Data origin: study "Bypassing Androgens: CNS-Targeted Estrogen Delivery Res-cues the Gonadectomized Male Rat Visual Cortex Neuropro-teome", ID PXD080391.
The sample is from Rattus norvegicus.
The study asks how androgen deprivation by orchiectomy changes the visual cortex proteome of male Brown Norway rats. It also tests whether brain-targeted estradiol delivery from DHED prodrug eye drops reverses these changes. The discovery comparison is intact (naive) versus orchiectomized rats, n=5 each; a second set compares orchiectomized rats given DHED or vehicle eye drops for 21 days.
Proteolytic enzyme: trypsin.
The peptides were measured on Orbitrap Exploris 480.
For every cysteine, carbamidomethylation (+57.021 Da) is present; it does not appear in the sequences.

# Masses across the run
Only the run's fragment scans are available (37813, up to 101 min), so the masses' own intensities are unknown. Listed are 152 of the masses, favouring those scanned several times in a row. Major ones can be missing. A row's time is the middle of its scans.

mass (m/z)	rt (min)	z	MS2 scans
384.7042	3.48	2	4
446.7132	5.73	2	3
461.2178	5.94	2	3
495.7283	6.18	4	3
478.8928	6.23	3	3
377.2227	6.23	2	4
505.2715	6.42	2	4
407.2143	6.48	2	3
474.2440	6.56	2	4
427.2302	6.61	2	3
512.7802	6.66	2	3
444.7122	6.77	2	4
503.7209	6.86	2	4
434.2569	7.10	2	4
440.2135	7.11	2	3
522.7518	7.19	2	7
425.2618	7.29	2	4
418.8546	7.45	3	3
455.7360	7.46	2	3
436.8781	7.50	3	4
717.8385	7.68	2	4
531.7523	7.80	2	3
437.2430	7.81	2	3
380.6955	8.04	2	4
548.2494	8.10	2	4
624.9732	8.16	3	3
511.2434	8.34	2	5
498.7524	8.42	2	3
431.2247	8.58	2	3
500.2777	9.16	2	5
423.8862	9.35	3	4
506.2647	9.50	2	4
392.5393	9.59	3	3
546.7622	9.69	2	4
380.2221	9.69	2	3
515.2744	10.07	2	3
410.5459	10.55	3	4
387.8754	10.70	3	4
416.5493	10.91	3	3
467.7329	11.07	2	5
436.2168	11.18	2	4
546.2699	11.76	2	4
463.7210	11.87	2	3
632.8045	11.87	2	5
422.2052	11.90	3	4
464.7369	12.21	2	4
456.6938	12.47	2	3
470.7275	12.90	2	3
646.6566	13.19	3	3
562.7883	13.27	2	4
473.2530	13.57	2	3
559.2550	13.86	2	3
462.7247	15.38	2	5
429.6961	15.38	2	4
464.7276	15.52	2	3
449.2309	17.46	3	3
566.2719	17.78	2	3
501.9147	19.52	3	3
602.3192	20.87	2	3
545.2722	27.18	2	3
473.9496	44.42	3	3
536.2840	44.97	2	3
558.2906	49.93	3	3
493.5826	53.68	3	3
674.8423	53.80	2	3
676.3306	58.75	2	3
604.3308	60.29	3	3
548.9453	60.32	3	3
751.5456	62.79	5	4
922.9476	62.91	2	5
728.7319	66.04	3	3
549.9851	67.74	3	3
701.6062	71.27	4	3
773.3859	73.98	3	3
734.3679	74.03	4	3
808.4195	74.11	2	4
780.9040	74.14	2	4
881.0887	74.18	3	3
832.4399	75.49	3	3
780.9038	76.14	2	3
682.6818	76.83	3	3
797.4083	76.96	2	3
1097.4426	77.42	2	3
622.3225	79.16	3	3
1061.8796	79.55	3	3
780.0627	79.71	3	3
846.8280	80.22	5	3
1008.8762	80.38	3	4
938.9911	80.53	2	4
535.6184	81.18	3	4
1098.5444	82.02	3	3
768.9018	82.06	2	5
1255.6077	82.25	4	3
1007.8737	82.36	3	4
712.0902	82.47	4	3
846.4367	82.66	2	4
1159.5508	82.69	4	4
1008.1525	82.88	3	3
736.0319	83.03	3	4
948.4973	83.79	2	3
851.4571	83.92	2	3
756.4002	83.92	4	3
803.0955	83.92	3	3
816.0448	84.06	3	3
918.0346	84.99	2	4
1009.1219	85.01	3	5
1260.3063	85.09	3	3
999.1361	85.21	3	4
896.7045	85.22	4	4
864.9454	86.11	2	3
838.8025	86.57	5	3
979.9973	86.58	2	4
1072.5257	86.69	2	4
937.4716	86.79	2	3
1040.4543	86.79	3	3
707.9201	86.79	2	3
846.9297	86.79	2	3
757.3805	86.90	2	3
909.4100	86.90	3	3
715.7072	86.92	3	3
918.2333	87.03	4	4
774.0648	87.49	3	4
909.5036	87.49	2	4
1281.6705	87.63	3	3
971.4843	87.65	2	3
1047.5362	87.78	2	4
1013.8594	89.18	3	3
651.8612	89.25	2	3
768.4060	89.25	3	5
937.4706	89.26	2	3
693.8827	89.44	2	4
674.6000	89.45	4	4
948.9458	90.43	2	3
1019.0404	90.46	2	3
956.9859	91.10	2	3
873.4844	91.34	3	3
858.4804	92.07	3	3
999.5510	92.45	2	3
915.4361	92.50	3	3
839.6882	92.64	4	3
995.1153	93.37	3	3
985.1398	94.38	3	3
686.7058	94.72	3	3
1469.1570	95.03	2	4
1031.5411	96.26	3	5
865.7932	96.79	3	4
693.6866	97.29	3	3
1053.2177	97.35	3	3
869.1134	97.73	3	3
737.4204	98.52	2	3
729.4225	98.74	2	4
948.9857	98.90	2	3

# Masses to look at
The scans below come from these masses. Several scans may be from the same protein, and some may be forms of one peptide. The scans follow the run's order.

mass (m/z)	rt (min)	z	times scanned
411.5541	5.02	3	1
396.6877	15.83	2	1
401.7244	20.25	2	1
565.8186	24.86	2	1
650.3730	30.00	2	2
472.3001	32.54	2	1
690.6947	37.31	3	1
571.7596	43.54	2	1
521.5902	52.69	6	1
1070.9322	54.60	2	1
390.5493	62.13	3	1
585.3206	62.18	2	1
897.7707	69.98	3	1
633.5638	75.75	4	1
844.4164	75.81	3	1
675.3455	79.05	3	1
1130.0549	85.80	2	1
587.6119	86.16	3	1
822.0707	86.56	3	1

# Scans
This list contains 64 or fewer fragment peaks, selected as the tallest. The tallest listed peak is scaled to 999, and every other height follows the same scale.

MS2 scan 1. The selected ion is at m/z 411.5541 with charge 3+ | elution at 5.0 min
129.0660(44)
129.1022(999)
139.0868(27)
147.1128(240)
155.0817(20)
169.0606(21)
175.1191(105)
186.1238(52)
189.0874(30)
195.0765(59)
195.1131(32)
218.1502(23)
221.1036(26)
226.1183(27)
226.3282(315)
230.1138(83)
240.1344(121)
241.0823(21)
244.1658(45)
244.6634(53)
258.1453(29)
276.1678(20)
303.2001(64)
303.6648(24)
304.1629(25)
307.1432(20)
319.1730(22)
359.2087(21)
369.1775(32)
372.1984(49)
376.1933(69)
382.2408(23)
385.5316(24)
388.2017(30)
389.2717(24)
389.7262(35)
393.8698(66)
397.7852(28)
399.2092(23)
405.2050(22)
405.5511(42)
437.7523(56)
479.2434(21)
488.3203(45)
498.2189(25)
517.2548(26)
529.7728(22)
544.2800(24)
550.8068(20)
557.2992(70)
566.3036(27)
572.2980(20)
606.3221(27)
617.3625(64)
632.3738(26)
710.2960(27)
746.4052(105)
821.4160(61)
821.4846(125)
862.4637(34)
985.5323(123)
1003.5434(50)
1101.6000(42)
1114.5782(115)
Interpreted peaks: 129.1022: y1-H2O, 147.1128: y1, 230.1138: b2, 244.6634: y5^2, 303.2001: y3, 405.5511: parent-H2O^3, 437.7523: y8^2, 488.3203: y5, 557.2992: y10-H2O^2, 566.3036: y10^2, 617.3625: y6, 746.4052: y7, 985.5323: y9-H2O, 1003.5434: y9, 1114.5782: y10-NH3
Candidates:
1) TQEKEEGKGVK (confidence 0.99)
From: Caldesmon 1 (Cald1, A0A8I6GCL3)

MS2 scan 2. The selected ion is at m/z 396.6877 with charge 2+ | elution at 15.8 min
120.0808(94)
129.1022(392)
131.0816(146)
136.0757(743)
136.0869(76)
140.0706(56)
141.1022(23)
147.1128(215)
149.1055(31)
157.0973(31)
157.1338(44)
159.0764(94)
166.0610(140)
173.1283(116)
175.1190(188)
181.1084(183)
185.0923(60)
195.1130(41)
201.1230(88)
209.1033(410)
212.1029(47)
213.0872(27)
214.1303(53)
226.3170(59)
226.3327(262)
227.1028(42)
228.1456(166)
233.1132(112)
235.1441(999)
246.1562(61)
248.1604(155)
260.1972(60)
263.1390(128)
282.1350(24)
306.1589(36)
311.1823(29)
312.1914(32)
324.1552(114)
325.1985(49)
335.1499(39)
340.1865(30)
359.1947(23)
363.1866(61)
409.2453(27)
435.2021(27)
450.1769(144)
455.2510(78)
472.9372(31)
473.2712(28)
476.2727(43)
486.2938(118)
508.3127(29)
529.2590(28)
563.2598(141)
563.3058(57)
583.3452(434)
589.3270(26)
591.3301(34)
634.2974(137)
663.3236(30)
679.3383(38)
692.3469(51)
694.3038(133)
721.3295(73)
Interpreted peaks: 131.0816: a2, 159.0764: b2, 175.1190: y1, 212.1029: b3-H2O, 282.1350: y4^2, 450.1769: y3, 563.2598: y4, 634.2974: y5, 721.3295: y6
Candidates:
1) ASALCDR (confidence 0.90)
From: Serine/threonine-protein phosphatase 2A 55 kDa regulatory subunit B alpha isoform (Ppp2r2a, P36876) (or a close relative)

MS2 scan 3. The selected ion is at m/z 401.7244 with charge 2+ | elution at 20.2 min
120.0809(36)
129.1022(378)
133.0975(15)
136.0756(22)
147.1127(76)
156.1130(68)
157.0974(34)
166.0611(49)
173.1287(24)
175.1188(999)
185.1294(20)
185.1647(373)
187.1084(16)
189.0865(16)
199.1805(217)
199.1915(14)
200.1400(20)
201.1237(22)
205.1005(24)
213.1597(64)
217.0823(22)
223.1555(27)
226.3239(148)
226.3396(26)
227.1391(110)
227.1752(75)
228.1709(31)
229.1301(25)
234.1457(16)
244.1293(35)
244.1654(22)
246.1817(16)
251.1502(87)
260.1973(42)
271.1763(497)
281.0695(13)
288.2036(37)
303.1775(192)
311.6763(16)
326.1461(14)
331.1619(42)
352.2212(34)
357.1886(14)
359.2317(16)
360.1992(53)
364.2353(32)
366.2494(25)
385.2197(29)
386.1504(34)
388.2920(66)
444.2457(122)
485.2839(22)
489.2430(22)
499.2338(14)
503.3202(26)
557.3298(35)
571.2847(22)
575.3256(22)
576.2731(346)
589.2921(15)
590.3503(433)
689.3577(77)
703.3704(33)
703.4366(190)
Interpreted peaks: 175.1188: y1, 199.1805: a2, 227.1752: b2, 303.1775: y2, 360.1992: y3, 489.2430: y4, 576.2731: y5, 689.3577: y6
Candidates:
1) LLSEGQR (confidence 0.98)
From: Dipeptidyl peptidase 2 (Dpp7, Q9EPB1)

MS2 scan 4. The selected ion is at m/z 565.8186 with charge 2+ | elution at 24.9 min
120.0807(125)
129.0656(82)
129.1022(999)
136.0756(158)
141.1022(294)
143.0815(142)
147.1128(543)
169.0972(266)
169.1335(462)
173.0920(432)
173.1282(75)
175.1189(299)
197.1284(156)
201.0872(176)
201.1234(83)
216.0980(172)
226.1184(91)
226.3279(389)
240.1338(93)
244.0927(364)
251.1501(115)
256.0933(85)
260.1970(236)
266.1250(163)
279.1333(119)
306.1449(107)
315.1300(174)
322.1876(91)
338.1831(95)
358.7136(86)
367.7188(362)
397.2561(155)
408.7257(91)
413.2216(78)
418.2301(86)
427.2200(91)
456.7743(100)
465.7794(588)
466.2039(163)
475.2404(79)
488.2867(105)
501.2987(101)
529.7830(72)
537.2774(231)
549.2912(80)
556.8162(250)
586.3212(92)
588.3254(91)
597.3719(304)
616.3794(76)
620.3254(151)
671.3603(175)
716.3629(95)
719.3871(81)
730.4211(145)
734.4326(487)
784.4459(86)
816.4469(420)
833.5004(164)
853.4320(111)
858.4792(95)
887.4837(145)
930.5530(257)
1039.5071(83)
Interpreted peaks: 129.1022: y1-H2O, 147.1128: y1, 173.0920: a2, 201.0872: b2, 260.1970: y2, 338.1831: HSL internal, 358.7136: y6-H2O^2, 367.7188: y6^2, 397.2561: y3, 427.2200: b8-H2O^2, 456.7743: y8-H2O^2, 465.7794: y8^2, 475.2404: HSLH internal, 501.2987: y9^2, 556.8162: parent-H2O^2, 597.3719: y5, 671.3603: PVHSLH internal, 734.4326: y6, 833.5004: y7, 853.4320: b8-H2O, 930.5530: y8
Candidates:
1) EAPVHSLHLK (confidence 0.99)
From: Adipose-secreted signaling protein (Adissp, Q4KM45)

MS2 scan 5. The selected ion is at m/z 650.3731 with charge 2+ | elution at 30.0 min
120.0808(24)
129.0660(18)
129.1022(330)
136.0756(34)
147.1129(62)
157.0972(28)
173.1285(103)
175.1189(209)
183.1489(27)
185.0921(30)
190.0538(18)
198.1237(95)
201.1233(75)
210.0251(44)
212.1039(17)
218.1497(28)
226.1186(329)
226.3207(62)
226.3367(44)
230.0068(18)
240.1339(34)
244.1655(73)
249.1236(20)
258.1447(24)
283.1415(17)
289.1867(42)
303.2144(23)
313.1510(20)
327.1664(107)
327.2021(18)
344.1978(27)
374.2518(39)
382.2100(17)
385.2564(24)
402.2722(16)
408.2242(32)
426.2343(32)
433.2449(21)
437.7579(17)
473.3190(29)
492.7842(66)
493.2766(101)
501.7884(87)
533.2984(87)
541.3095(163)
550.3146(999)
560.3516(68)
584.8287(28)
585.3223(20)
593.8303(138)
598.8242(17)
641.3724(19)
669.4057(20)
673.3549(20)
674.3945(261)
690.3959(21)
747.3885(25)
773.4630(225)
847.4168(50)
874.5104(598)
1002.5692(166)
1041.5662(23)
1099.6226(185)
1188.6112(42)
Interpreted peaks: 157.0972: SP-CO internal, 173.1285: a2, 175.1189: y1, 185.0921: SP internal, 198.1237: PQ-CO internal, 201.1233: b2, 226.1186: PQ internal, 240.1339: SVA-H2O internal, 258.1447: SVA internal, 303.2144: y2, 313.1510: SPQ internal, 327.1664: PQT internal, 374.2518: y3, 408.2242: b4-H2O, 426.2343: b4, 437.7579: y8^2, 473.3190: y4, 492.7842: y9-H2O^2, 493.2766: y9-NH3^2, 501.7884: y9^2, 541.3095: y10-H2O^2, 550.3146: y10^2, 560.3516: y5, 584.8287: y11-H2O^2, 585.3223: y11-NH3^2, 593.8303: y11^2, 641.3724: parent-H2O^2, 674.3945: y6, 773.4630: y7, 874.5104: y8, 1002.5692: y9, 1099.6226: y10
Candidates:
1) LSPQTVNSVAKR (confidence 0.99)
From: Sorcin (Sri, A0ABK0LNI2)

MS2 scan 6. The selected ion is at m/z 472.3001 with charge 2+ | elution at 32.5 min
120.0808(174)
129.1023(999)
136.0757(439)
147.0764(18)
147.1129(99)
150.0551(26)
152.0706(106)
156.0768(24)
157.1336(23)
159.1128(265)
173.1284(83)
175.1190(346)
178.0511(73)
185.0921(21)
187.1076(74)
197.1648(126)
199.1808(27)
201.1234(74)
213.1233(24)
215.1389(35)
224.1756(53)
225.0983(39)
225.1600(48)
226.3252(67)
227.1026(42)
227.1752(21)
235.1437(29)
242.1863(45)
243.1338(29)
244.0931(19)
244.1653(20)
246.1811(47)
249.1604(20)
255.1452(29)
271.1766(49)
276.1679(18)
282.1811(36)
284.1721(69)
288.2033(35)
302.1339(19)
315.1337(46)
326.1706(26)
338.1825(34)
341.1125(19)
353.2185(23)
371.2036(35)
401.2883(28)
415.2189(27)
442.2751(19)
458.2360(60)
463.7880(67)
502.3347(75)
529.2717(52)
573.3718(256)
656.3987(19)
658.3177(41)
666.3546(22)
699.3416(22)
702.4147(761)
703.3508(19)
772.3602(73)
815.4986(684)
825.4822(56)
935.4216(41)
Interpreted peaks: 175.1190: y1, 213.1233: b4-NH3^2, 224.1756: b2-H2O, 225.1600: b2-NH3, 242.1863: b2, 271.1766: y2-NH3, 288.2033: y2, 302.1339: EAT internal, 353.2185: b3-H2O, 401.2883: y3, 415.2189: LEAT internal, 463.7880: parent-NH3^2, 502.3347: y4, 573.3718: y5, 656.3987: b6, 702.4147: y6, 815.4986: y7
Candidates:
1) KLEATLIR (confidence 0.99)
From: Dipeptidyl peptidase 2 (Dpp7, Q9EPB1)

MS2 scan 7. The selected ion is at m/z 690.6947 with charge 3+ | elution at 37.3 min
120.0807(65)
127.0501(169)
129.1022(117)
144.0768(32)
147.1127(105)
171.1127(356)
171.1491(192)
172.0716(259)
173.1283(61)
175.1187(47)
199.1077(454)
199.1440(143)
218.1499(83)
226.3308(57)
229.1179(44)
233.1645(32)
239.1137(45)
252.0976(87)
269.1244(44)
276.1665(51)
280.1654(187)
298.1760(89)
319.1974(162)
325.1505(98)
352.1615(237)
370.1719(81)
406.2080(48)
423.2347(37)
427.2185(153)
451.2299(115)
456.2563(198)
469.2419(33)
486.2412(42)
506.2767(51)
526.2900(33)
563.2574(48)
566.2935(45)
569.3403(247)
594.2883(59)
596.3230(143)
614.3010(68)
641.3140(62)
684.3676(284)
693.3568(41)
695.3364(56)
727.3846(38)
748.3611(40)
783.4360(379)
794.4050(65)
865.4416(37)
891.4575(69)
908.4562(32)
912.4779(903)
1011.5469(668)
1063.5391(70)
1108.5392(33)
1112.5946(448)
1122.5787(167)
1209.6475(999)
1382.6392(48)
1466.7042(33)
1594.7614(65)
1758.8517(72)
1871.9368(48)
Interpreted peaks: 120.0807: imm F, 171.1491: a2, 175.1187: y1, 199.1440: b2, 486.2412: y4, 569.3403: b5-H2O, 614.3010: y5, 727.3846: y6, 1466.7042: y12-NH3, 1594.7614: y13-NH3, 1758.8517: y14, 1871.9368: y15
Candidates:
1) VVIFQQEQENKIQSHSR (confidence 0.90)
From: Serine/threonine-protein phosphatase 2A 55 kDa regulatory subunit B alpha isoform (Ppp2r2a, P36876)
Probably mixed in: GNPTVEVDLHTAK (2+), giving 147.1127: y1, 172.0716: b2, 218.1499: y2, 269.1244: b3, 319.1974: y3, 370.1719: b4, 456.2563: y4, 469.2419: b5, 684.3676: y6, 783.4360: y7, 912.4779: y8, 1011.5469: y9, 1112.5946: y10, 1209.6475: y11

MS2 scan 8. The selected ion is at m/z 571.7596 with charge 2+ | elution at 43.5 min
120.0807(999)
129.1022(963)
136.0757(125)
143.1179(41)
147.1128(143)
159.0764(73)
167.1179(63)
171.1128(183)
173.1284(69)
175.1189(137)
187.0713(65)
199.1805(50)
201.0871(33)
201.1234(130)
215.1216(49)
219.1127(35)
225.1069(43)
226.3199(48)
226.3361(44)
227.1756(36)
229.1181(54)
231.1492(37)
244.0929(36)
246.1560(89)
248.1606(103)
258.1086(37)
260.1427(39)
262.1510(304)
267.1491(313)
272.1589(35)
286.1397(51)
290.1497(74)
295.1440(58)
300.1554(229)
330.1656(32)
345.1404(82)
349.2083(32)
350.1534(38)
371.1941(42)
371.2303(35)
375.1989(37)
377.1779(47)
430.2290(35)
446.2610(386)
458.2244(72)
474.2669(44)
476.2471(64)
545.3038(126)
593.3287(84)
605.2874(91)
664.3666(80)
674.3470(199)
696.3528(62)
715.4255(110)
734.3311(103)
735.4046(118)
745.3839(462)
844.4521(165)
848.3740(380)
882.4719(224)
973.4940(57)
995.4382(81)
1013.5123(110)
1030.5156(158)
Interpreted peaks: 120.0807: imm F, 175.1189: y1, 262.1510: y2, 267.1491: a2, 295.1440: b2, 377.1779: y3, 476.2471: y4, 605.2874: y5, 734.3311: y6, 848.3740: y7, 995.4382: y8
Candidates:
1) FFNEEVDSR (confidence 0.99)
From: Complex I assembly factor ACAD9, mitochondrial (Acad9, B1WC61)

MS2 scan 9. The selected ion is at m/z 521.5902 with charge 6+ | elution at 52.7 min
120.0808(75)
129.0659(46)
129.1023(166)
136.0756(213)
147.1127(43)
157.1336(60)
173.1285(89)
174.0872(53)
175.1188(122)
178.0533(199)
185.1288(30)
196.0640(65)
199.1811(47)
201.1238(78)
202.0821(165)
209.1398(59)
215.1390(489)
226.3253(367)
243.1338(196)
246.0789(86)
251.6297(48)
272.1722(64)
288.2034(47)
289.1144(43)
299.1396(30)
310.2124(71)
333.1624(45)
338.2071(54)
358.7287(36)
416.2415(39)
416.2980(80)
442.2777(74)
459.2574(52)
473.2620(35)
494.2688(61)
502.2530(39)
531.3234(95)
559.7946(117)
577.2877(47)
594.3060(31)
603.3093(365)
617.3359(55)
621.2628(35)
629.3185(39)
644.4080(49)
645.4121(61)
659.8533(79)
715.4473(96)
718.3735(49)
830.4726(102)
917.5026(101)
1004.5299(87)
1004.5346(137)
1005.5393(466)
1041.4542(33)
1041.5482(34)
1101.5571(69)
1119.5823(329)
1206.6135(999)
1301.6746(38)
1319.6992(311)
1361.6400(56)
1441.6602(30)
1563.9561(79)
Interpreted peaks: 120.0808: imm F, 136.0756: imm Y, 175.1188: y1, 209.1398: a2, 251.6297: b5^2, 272.1722: y2, 333.1624: b6^2, 442.2777: y4, 502.2530: b5, 621.2628: y10^2, 1361.6400: b12
Candidates:
1) HVAGHYISPFHDIPLKADCEEEHGIPR (confidence 0.90)
From: inorganic diphosphatase (Ppa2, D4A830)

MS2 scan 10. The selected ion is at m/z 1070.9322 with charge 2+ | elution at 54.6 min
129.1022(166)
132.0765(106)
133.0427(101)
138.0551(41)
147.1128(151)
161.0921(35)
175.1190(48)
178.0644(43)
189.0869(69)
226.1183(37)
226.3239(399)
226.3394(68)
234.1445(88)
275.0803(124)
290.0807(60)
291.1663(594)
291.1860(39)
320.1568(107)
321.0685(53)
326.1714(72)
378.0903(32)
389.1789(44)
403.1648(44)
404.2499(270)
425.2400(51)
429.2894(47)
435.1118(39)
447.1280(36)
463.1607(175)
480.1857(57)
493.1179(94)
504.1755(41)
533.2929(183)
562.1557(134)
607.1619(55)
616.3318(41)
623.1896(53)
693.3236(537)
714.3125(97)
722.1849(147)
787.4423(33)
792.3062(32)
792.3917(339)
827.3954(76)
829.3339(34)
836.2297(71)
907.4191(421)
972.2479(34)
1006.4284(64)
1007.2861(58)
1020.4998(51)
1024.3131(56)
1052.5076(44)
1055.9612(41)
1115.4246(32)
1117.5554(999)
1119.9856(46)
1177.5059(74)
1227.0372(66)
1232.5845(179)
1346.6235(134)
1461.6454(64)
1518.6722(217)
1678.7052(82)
Interpreted peaks: 129.1022: y1-H2O, 133.0427: imm C(cam), 147.1128: y1, 161.0921: a2, 189.0869: b2, 234.1445: y2, 275.0803: NC internal, 290.0807: CE internal, 291.1663: y3, 321.0685: CC internal, 326.1714: DPI internal, 378.0903: CCG internal, 403.1648: CEI internal, 404.2499: y4, 425.2400: PIDV internal, 435.1118: NCC internal, 447.1280: CGDN internal, 463.1607: b4, 493.1179: CCGD internal, 504.1755: DVCE internal, 533.2929: y5, 623.1896: b5, 693.3236: y6, 714.3125: PIDVCE internal, 792.3917: y7, 907.4191: y8, 1007.2861: b9-NH3, 1020.4998: y9, 1024.3131: b9, 1117.5554: y10, 1232.5845: y11, 1346.6235: y12, 1461.6454: y13, 1518.6722: y14, 1678.7052: y15
Candidates:
1) STNCCGDNDPIDVCEIGSK (confidence 0.99)
From: inorganic diphosphatase (Ppa2, D4A830)

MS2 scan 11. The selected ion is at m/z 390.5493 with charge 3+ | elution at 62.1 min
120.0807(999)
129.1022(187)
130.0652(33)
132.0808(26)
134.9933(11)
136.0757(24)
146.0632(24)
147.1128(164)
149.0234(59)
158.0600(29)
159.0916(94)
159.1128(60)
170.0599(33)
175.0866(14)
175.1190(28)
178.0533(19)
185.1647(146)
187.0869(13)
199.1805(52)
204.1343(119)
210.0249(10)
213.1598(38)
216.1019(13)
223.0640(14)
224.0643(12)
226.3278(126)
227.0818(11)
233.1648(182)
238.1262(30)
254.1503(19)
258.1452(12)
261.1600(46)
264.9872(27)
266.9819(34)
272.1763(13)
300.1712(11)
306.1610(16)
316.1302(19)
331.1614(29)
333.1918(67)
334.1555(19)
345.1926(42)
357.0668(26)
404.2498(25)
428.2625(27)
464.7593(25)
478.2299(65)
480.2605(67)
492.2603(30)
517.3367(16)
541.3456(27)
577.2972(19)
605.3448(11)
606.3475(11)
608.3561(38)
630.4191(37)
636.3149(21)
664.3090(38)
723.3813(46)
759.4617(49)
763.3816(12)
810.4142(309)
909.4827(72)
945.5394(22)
Interpreted peaks: 120.0807: imm F, 129.1022: y1-H2O, 147.1128: y1, 159.0916: imm W, 185.1647: LV-CO internal, 213.1598: LV internal, 233.1648: a2, 261.1600: b2, 306.1610: FW-CO internal, 331.1614: SDK internal, 333.1918: y2, 334.1555: FW internal, 478.2299: SDKF internal, 480.2605: y3, 608.3561: y4, 723.3813: y5, 810.4142: y6, 909.4827: y7
Candidates:
1) FLVSDKFWK (confidence 0.99)
From: Dipeptidyl peptidase 2 (Dpp7, Q9EPB1)
Probably mixed in: IIWELIKEK (3+), giving 404.2498: y3, 517.3367: y4, 630.4191: y5, 759.4617: y6, 945.5394: y7

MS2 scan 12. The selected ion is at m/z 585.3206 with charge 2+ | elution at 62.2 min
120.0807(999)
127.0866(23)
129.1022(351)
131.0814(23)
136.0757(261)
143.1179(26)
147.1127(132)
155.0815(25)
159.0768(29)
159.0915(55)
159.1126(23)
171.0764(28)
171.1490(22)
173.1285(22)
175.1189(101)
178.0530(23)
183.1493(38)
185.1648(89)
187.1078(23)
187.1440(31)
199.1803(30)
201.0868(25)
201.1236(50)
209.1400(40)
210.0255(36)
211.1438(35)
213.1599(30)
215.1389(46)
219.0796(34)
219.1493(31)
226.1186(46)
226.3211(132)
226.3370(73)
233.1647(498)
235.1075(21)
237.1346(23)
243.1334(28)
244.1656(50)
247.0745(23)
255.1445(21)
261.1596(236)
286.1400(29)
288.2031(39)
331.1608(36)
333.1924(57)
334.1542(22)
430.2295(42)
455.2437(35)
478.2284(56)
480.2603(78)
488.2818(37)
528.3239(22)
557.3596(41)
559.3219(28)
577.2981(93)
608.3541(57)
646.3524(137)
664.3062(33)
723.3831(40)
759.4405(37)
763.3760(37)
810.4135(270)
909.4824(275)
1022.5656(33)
Same neutral mass as scan 11, in a different charge state and at about the same time. Recurring here: that scan's b2, y1, y2, y3, y4, y5, y6 and y7.
Interpreted peaks: 120.0807: imm F, 129.1022: y1-H2O, 147.1127: y1, 159.0915: imm W, 159.1126: VS-CO internal, 185.1648: LV-CO internal, 187.1078: VS internal, 213.1599: LV internal, 233.1647: a2, 261.1596: b2, 331.1608: SDK internal, 333.1924: y2, 334.1542: FW internal, 430.2295: VSDK internal, 455.2437: y7^2, 478.2284: SDKF internal, 480.2603: y3, 608.3541: y4, 723.3831: y5, 810.4135: y6, 909.4824: y7, 1022.5656: y8
Candidates:
1) FLVSDKFWK (confidence 0.99)
From: Dipeptidyl peptidase 2 (Dpp7, Q9EPB1)

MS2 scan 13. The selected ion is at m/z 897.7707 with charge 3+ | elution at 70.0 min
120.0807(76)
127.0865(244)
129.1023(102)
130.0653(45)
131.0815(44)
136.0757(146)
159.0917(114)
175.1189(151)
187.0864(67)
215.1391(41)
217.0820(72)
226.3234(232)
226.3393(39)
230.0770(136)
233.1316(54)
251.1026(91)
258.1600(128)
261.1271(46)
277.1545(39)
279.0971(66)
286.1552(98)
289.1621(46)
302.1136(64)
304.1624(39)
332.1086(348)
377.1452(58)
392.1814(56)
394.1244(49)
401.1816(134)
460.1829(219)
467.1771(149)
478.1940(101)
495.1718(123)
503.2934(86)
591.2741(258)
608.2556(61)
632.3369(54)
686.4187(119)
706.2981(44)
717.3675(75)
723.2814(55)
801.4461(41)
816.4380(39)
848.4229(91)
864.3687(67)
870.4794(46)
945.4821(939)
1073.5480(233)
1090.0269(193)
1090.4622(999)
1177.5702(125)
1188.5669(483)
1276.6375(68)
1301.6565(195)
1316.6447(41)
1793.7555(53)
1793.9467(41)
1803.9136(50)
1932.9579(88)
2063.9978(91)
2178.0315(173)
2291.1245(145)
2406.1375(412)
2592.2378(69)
Interpreted peaks: 136.0757: imm Y, 159.0917: imm W, 175.1189: y1, 258.1600: a2, 286.1552: b2, 401.1816: b3, 717.3675: y5, 816.4380: y6, 1803.9136: y14, 1932.9579: y15, 2063.9978: y16, 2178.0315: y17, 2291.1245: y18, 2406.1375: y19, 2592.2378: y20
Candidates:
1) VWDLNMENRPVETYQVHEYLR (confidence 0.99)
From: Serine/threonine-protein phosphatase 2A 55 kDa regulatory subunit B alpha isoform (Ppp2r2a, P36876)

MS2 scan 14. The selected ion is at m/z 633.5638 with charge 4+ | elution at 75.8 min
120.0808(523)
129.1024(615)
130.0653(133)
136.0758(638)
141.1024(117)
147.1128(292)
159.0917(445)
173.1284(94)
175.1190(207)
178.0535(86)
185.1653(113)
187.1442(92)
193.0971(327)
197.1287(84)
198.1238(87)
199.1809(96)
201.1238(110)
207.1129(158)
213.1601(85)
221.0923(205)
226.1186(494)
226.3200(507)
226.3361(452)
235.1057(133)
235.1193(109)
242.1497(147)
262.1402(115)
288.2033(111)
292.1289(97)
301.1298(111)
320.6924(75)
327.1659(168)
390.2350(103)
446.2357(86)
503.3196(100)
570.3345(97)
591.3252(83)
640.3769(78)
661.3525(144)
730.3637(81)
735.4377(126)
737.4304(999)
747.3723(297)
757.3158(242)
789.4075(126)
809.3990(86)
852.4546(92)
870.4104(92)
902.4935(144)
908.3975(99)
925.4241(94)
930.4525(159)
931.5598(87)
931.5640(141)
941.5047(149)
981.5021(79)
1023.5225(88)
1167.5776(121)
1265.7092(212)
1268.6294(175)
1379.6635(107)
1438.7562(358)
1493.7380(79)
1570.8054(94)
Interpreted peaks: 129.1024: y1-H2O, 136.0758: imm Y, 147.1128: y1, 159.0917: imm W, 193.0971: a2, 221.0923: b2, 242.1497: GAL internal, 262.1402: y2, 292.1289: YGA internal, 320.6924: y5^2, 327.1659: PQT internal, 390.2350: y3, 503.3196: y4, 591.3252: PHLKD internal, 640.3769: y5, 737.4304: y6, 747.3723: y12^2, 757.3158: PQTWED internal, 852.4546: y7, 908.3975: b8-NH3, 925.4241: b8, 981.5021: y8, 1167.5776: y9, 1268.6294: y10, 1379.6635: y11-NH3, 1493.7380: y12
Candidates:
1) GYIWNYGALPQTWEDPHLKDK (confidence 0.99)
From: inorganic diphosphatase (Ppa2, D4A830)

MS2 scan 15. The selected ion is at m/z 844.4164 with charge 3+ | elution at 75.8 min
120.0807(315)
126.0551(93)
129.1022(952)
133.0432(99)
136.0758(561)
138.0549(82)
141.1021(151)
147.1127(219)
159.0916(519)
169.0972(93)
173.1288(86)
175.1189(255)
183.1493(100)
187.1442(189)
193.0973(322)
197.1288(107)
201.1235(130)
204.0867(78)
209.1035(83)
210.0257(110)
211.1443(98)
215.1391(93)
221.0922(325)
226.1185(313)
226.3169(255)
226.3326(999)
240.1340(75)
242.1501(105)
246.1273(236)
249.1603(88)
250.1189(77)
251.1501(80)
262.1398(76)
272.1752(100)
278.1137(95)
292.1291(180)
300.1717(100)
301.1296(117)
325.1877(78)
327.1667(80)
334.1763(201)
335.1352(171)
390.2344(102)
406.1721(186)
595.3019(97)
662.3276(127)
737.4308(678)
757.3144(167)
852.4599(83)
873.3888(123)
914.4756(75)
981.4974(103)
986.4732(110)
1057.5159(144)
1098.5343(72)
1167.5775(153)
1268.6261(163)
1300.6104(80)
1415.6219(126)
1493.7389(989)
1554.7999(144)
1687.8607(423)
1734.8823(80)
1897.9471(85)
The same neutral mass as scan 14, in a different charge state and at about the same time. The peaks in common include scan 14's y2, y3, y6, y7, y8, y9, y10 and y12.
Interpreted peaks: 129.1022: y1-H2O, 136.0758: imm Y, 147.1127: y1, 159.0916: imm W, 193.0973: a2, 221.0922: b2, 242.1501: GAL internal, 262.1398: y2, 292.1291: YGA internal, 327.1667: PQT internal, 334.1763: b3, 335.1352: NYG internal, 390.2344: y3, 406.1721: NYGA internal, 737.4308: y6, 757.3144: PQTWED internal, 852.4599: y7, 981.4974: y8, 1167.5775: y9, 1268.6261: y10, 1493.7389: y12, 1734.8823: y15, 1897.9471: y16
Candidates:
1) GYIWNYGALPQTWEDPHLKDK (confidence 0.99)
From: inorganic diphosphatase (Ppa2, D4A830)

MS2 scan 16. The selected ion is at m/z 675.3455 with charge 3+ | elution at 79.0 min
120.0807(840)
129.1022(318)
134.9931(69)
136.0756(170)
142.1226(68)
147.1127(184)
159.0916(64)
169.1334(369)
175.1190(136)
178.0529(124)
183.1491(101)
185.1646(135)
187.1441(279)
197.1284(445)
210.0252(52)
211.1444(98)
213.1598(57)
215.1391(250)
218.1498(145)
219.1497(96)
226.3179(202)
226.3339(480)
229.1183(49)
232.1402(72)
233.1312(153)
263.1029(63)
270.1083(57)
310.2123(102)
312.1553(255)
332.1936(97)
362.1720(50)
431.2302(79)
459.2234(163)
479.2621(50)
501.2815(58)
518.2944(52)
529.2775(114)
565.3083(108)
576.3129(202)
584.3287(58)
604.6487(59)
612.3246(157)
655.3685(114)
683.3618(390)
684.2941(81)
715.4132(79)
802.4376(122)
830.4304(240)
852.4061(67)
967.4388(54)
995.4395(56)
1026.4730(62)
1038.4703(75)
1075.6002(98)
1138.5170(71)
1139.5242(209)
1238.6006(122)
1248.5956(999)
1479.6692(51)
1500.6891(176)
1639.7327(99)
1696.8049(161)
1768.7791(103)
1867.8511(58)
Interpreted peaks: nothing assigned
Candidates: none found

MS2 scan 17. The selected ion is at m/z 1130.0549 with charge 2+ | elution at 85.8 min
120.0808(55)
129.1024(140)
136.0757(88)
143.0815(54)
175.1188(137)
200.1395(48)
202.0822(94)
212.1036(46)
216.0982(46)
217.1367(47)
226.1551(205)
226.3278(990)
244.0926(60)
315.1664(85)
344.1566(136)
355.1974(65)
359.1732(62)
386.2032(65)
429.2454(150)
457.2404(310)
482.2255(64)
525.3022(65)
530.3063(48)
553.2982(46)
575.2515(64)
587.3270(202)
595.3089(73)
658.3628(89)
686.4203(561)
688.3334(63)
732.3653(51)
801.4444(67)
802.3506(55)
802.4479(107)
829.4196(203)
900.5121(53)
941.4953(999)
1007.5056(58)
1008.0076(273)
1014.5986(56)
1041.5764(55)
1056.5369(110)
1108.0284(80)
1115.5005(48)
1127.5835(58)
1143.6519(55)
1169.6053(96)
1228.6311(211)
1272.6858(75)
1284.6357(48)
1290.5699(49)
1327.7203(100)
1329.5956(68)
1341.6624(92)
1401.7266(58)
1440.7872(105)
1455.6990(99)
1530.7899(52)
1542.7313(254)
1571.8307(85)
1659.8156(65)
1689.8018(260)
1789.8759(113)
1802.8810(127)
Interpreted peaks: 120.0808: imm F, 143.0815: b2, 175.1188: y1, 212.1036: b3-H2O, 315.1664: SNI internal, 344.1566: b4, 386.2032: ASNI internal, 429.2454: a5, 457.2404: b5, 530.3063: y5, 553.2982: b6-NH3, 587.3270: y6, 658.3628: y7, 941.4953: y9, 1169.6053: y11, 1284.6357: y12, 1341.6624: y13, 1455.6990: y14, 1542.7313: y15, 1689.8018: y16, 1802.8810: y17
Candidates:
1) AASNIIFSNGDLDPWAGGGIQR (confidence 0.90)
From: Dipeptidyl peptidase 2 (Dpp7, Q9EPB1)
Probably mixed in: LMNESLMLVTALNPHIGYDK (2+), giving 359.1732: b3, 482.2255: y4, 575.2515: b5, 595.3089: y5, 688.3334: b6, 732.3653: y6, 829.4196: y7, 1127.5835: y10, 1228.6311: y11, 1440.7872: y13, 1571.8307: y14

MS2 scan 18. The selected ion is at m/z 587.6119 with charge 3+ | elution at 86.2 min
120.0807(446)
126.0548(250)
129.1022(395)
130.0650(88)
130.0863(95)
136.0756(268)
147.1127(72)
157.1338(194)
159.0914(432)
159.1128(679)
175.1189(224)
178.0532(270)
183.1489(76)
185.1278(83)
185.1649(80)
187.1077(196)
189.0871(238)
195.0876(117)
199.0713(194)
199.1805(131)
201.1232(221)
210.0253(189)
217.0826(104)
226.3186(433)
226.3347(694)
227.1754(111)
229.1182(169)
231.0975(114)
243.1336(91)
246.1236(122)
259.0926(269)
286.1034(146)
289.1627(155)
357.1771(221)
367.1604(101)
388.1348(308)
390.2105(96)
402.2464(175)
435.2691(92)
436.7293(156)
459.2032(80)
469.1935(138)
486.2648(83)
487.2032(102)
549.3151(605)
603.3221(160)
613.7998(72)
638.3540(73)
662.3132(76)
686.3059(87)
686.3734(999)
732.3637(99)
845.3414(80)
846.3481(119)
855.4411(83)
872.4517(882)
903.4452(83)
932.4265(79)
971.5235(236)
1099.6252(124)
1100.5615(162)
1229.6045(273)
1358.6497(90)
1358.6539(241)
Interpreted peaks: 120.0807: imm F, 159.0914: imm W, 159.1128: SV-CO internal, 187.1077: SV internal, 189.0871: a2, 199.0713: b2-H2O, 201.1232: VE-CO internal, 217.0826: b2, 229.1182: VE internal, 231.0975: EE-CO internal, 259.0926: EE internal, 286.1034: b3-H2O, 289.1627: y2, 388.1348: EEE internal, 402.2464: y3, 436.7293: y6^2, 486.2648: y7^2, 487.2032: VEEE internal, 549.3151: y4, 686.3734: y5, 872.4517: y6, 971.5235: y7, 1100.5615: y8, 1229.6045: y9, 1358.6497: y10
Candidates:
1) ESSVEEEVWHFLRN (confidence 0.99)
From: a variant or close relative of inorganic diphosphatase (Ppa2, D4A830)

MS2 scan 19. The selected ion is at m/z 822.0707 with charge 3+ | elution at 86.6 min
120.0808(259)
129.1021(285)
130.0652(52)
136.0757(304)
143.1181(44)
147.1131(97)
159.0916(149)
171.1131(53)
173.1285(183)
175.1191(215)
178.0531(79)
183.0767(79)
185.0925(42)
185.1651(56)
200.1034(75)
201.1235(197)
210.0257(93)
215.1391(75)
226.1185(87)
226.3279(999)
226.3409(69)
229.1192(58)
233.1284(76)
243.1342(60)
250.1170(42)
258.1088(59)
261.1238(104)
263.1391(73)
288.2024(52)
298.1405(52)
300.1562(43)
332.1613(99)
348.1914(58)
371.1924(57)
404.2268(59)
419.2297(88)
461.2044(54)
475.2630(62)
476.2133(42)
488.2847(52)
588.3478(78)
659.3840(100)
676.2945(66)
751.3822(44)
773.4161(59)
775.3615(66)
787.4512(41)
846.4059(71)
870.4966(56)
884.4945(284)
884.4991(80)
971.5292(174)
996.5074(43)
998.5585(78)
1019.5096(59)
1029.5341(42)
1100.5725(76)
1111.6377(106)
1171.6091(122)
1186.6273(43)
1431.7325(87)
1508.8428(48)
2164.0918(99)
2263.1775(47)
Interpreted peaks: nothing assigned
Candidates: no confident match

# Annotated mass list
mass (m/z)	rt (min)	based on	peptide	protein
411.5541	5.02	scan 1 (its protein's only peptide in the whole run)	TQEKEEGKGVK	Cald1 (rests on one peptide)
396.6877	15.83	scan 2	ASALCDR	Ppp2r2a (or a close relative)
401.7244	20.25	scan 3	LLSEGQR	Dpp7
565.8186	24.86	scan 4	EAPVHSLHLK	Adissp
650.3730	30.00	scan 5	LSPQTVNSVAKR	Sri
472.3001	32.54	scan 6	KLEATLIR	Dpp7
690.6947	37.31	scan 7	VVIFQQEQENKIQSHSR	Ppp2r2a
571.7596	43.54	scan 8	FFNEEVDSR	Acad9
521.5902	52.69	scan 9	HVAGHYISPFHDIPLKADCEEEHGIPR	Ppa2
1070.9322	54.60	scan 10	STNCCGDNDPIDVCEIGSK	Ppa2
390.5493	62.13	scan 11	FLVSDKFWK	Dpp7
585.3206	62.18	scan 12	FLVSDKFWK	Dpp7
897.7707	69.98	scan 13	VWDLNMENRPVETYQVHEYLR	Ppp2r2a
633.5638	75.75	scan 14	GYIWNYGALPQTWEDPHLKDK	Ppa2
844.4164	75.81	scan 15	GYIWNYGALPQTWEDPHLKDK	Ppa2
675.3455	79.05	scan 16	not assigned	-
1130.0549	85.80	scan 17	AASNIIFSNGDLDPWAGGGIQR	Dpp7
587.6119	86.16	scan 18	ESSVEEEVWHFLRN	a variant or close relative of Ppa2
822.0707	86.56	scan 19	not assigned	-

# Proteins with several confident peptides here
- Scans 2, 7 and 13: 3 peptides of Serine/threonine-protein phosphatase 2A 55 kDa regulatory subunit B alpha isoform (Ppp2r2a, P36876). These scans cover residues 52-68, 258-264 and 310-330 of its 447 residues. 1 of the peptides could also come from a close relative.
- Scans 3, 6, 11, 12 and 17: 4 peptides of Dipeptidyl peptidase 2 (Dpp7, Q9EPB1). These scans cover residues 67-75, 306-312, 416-437 and 473-480 of its 500 residues.
- Scans 9, 10, 14, 15 and 18: 4 peptides of inorganic diphosphatase (Ppa2, D4A830) or of its close relatives.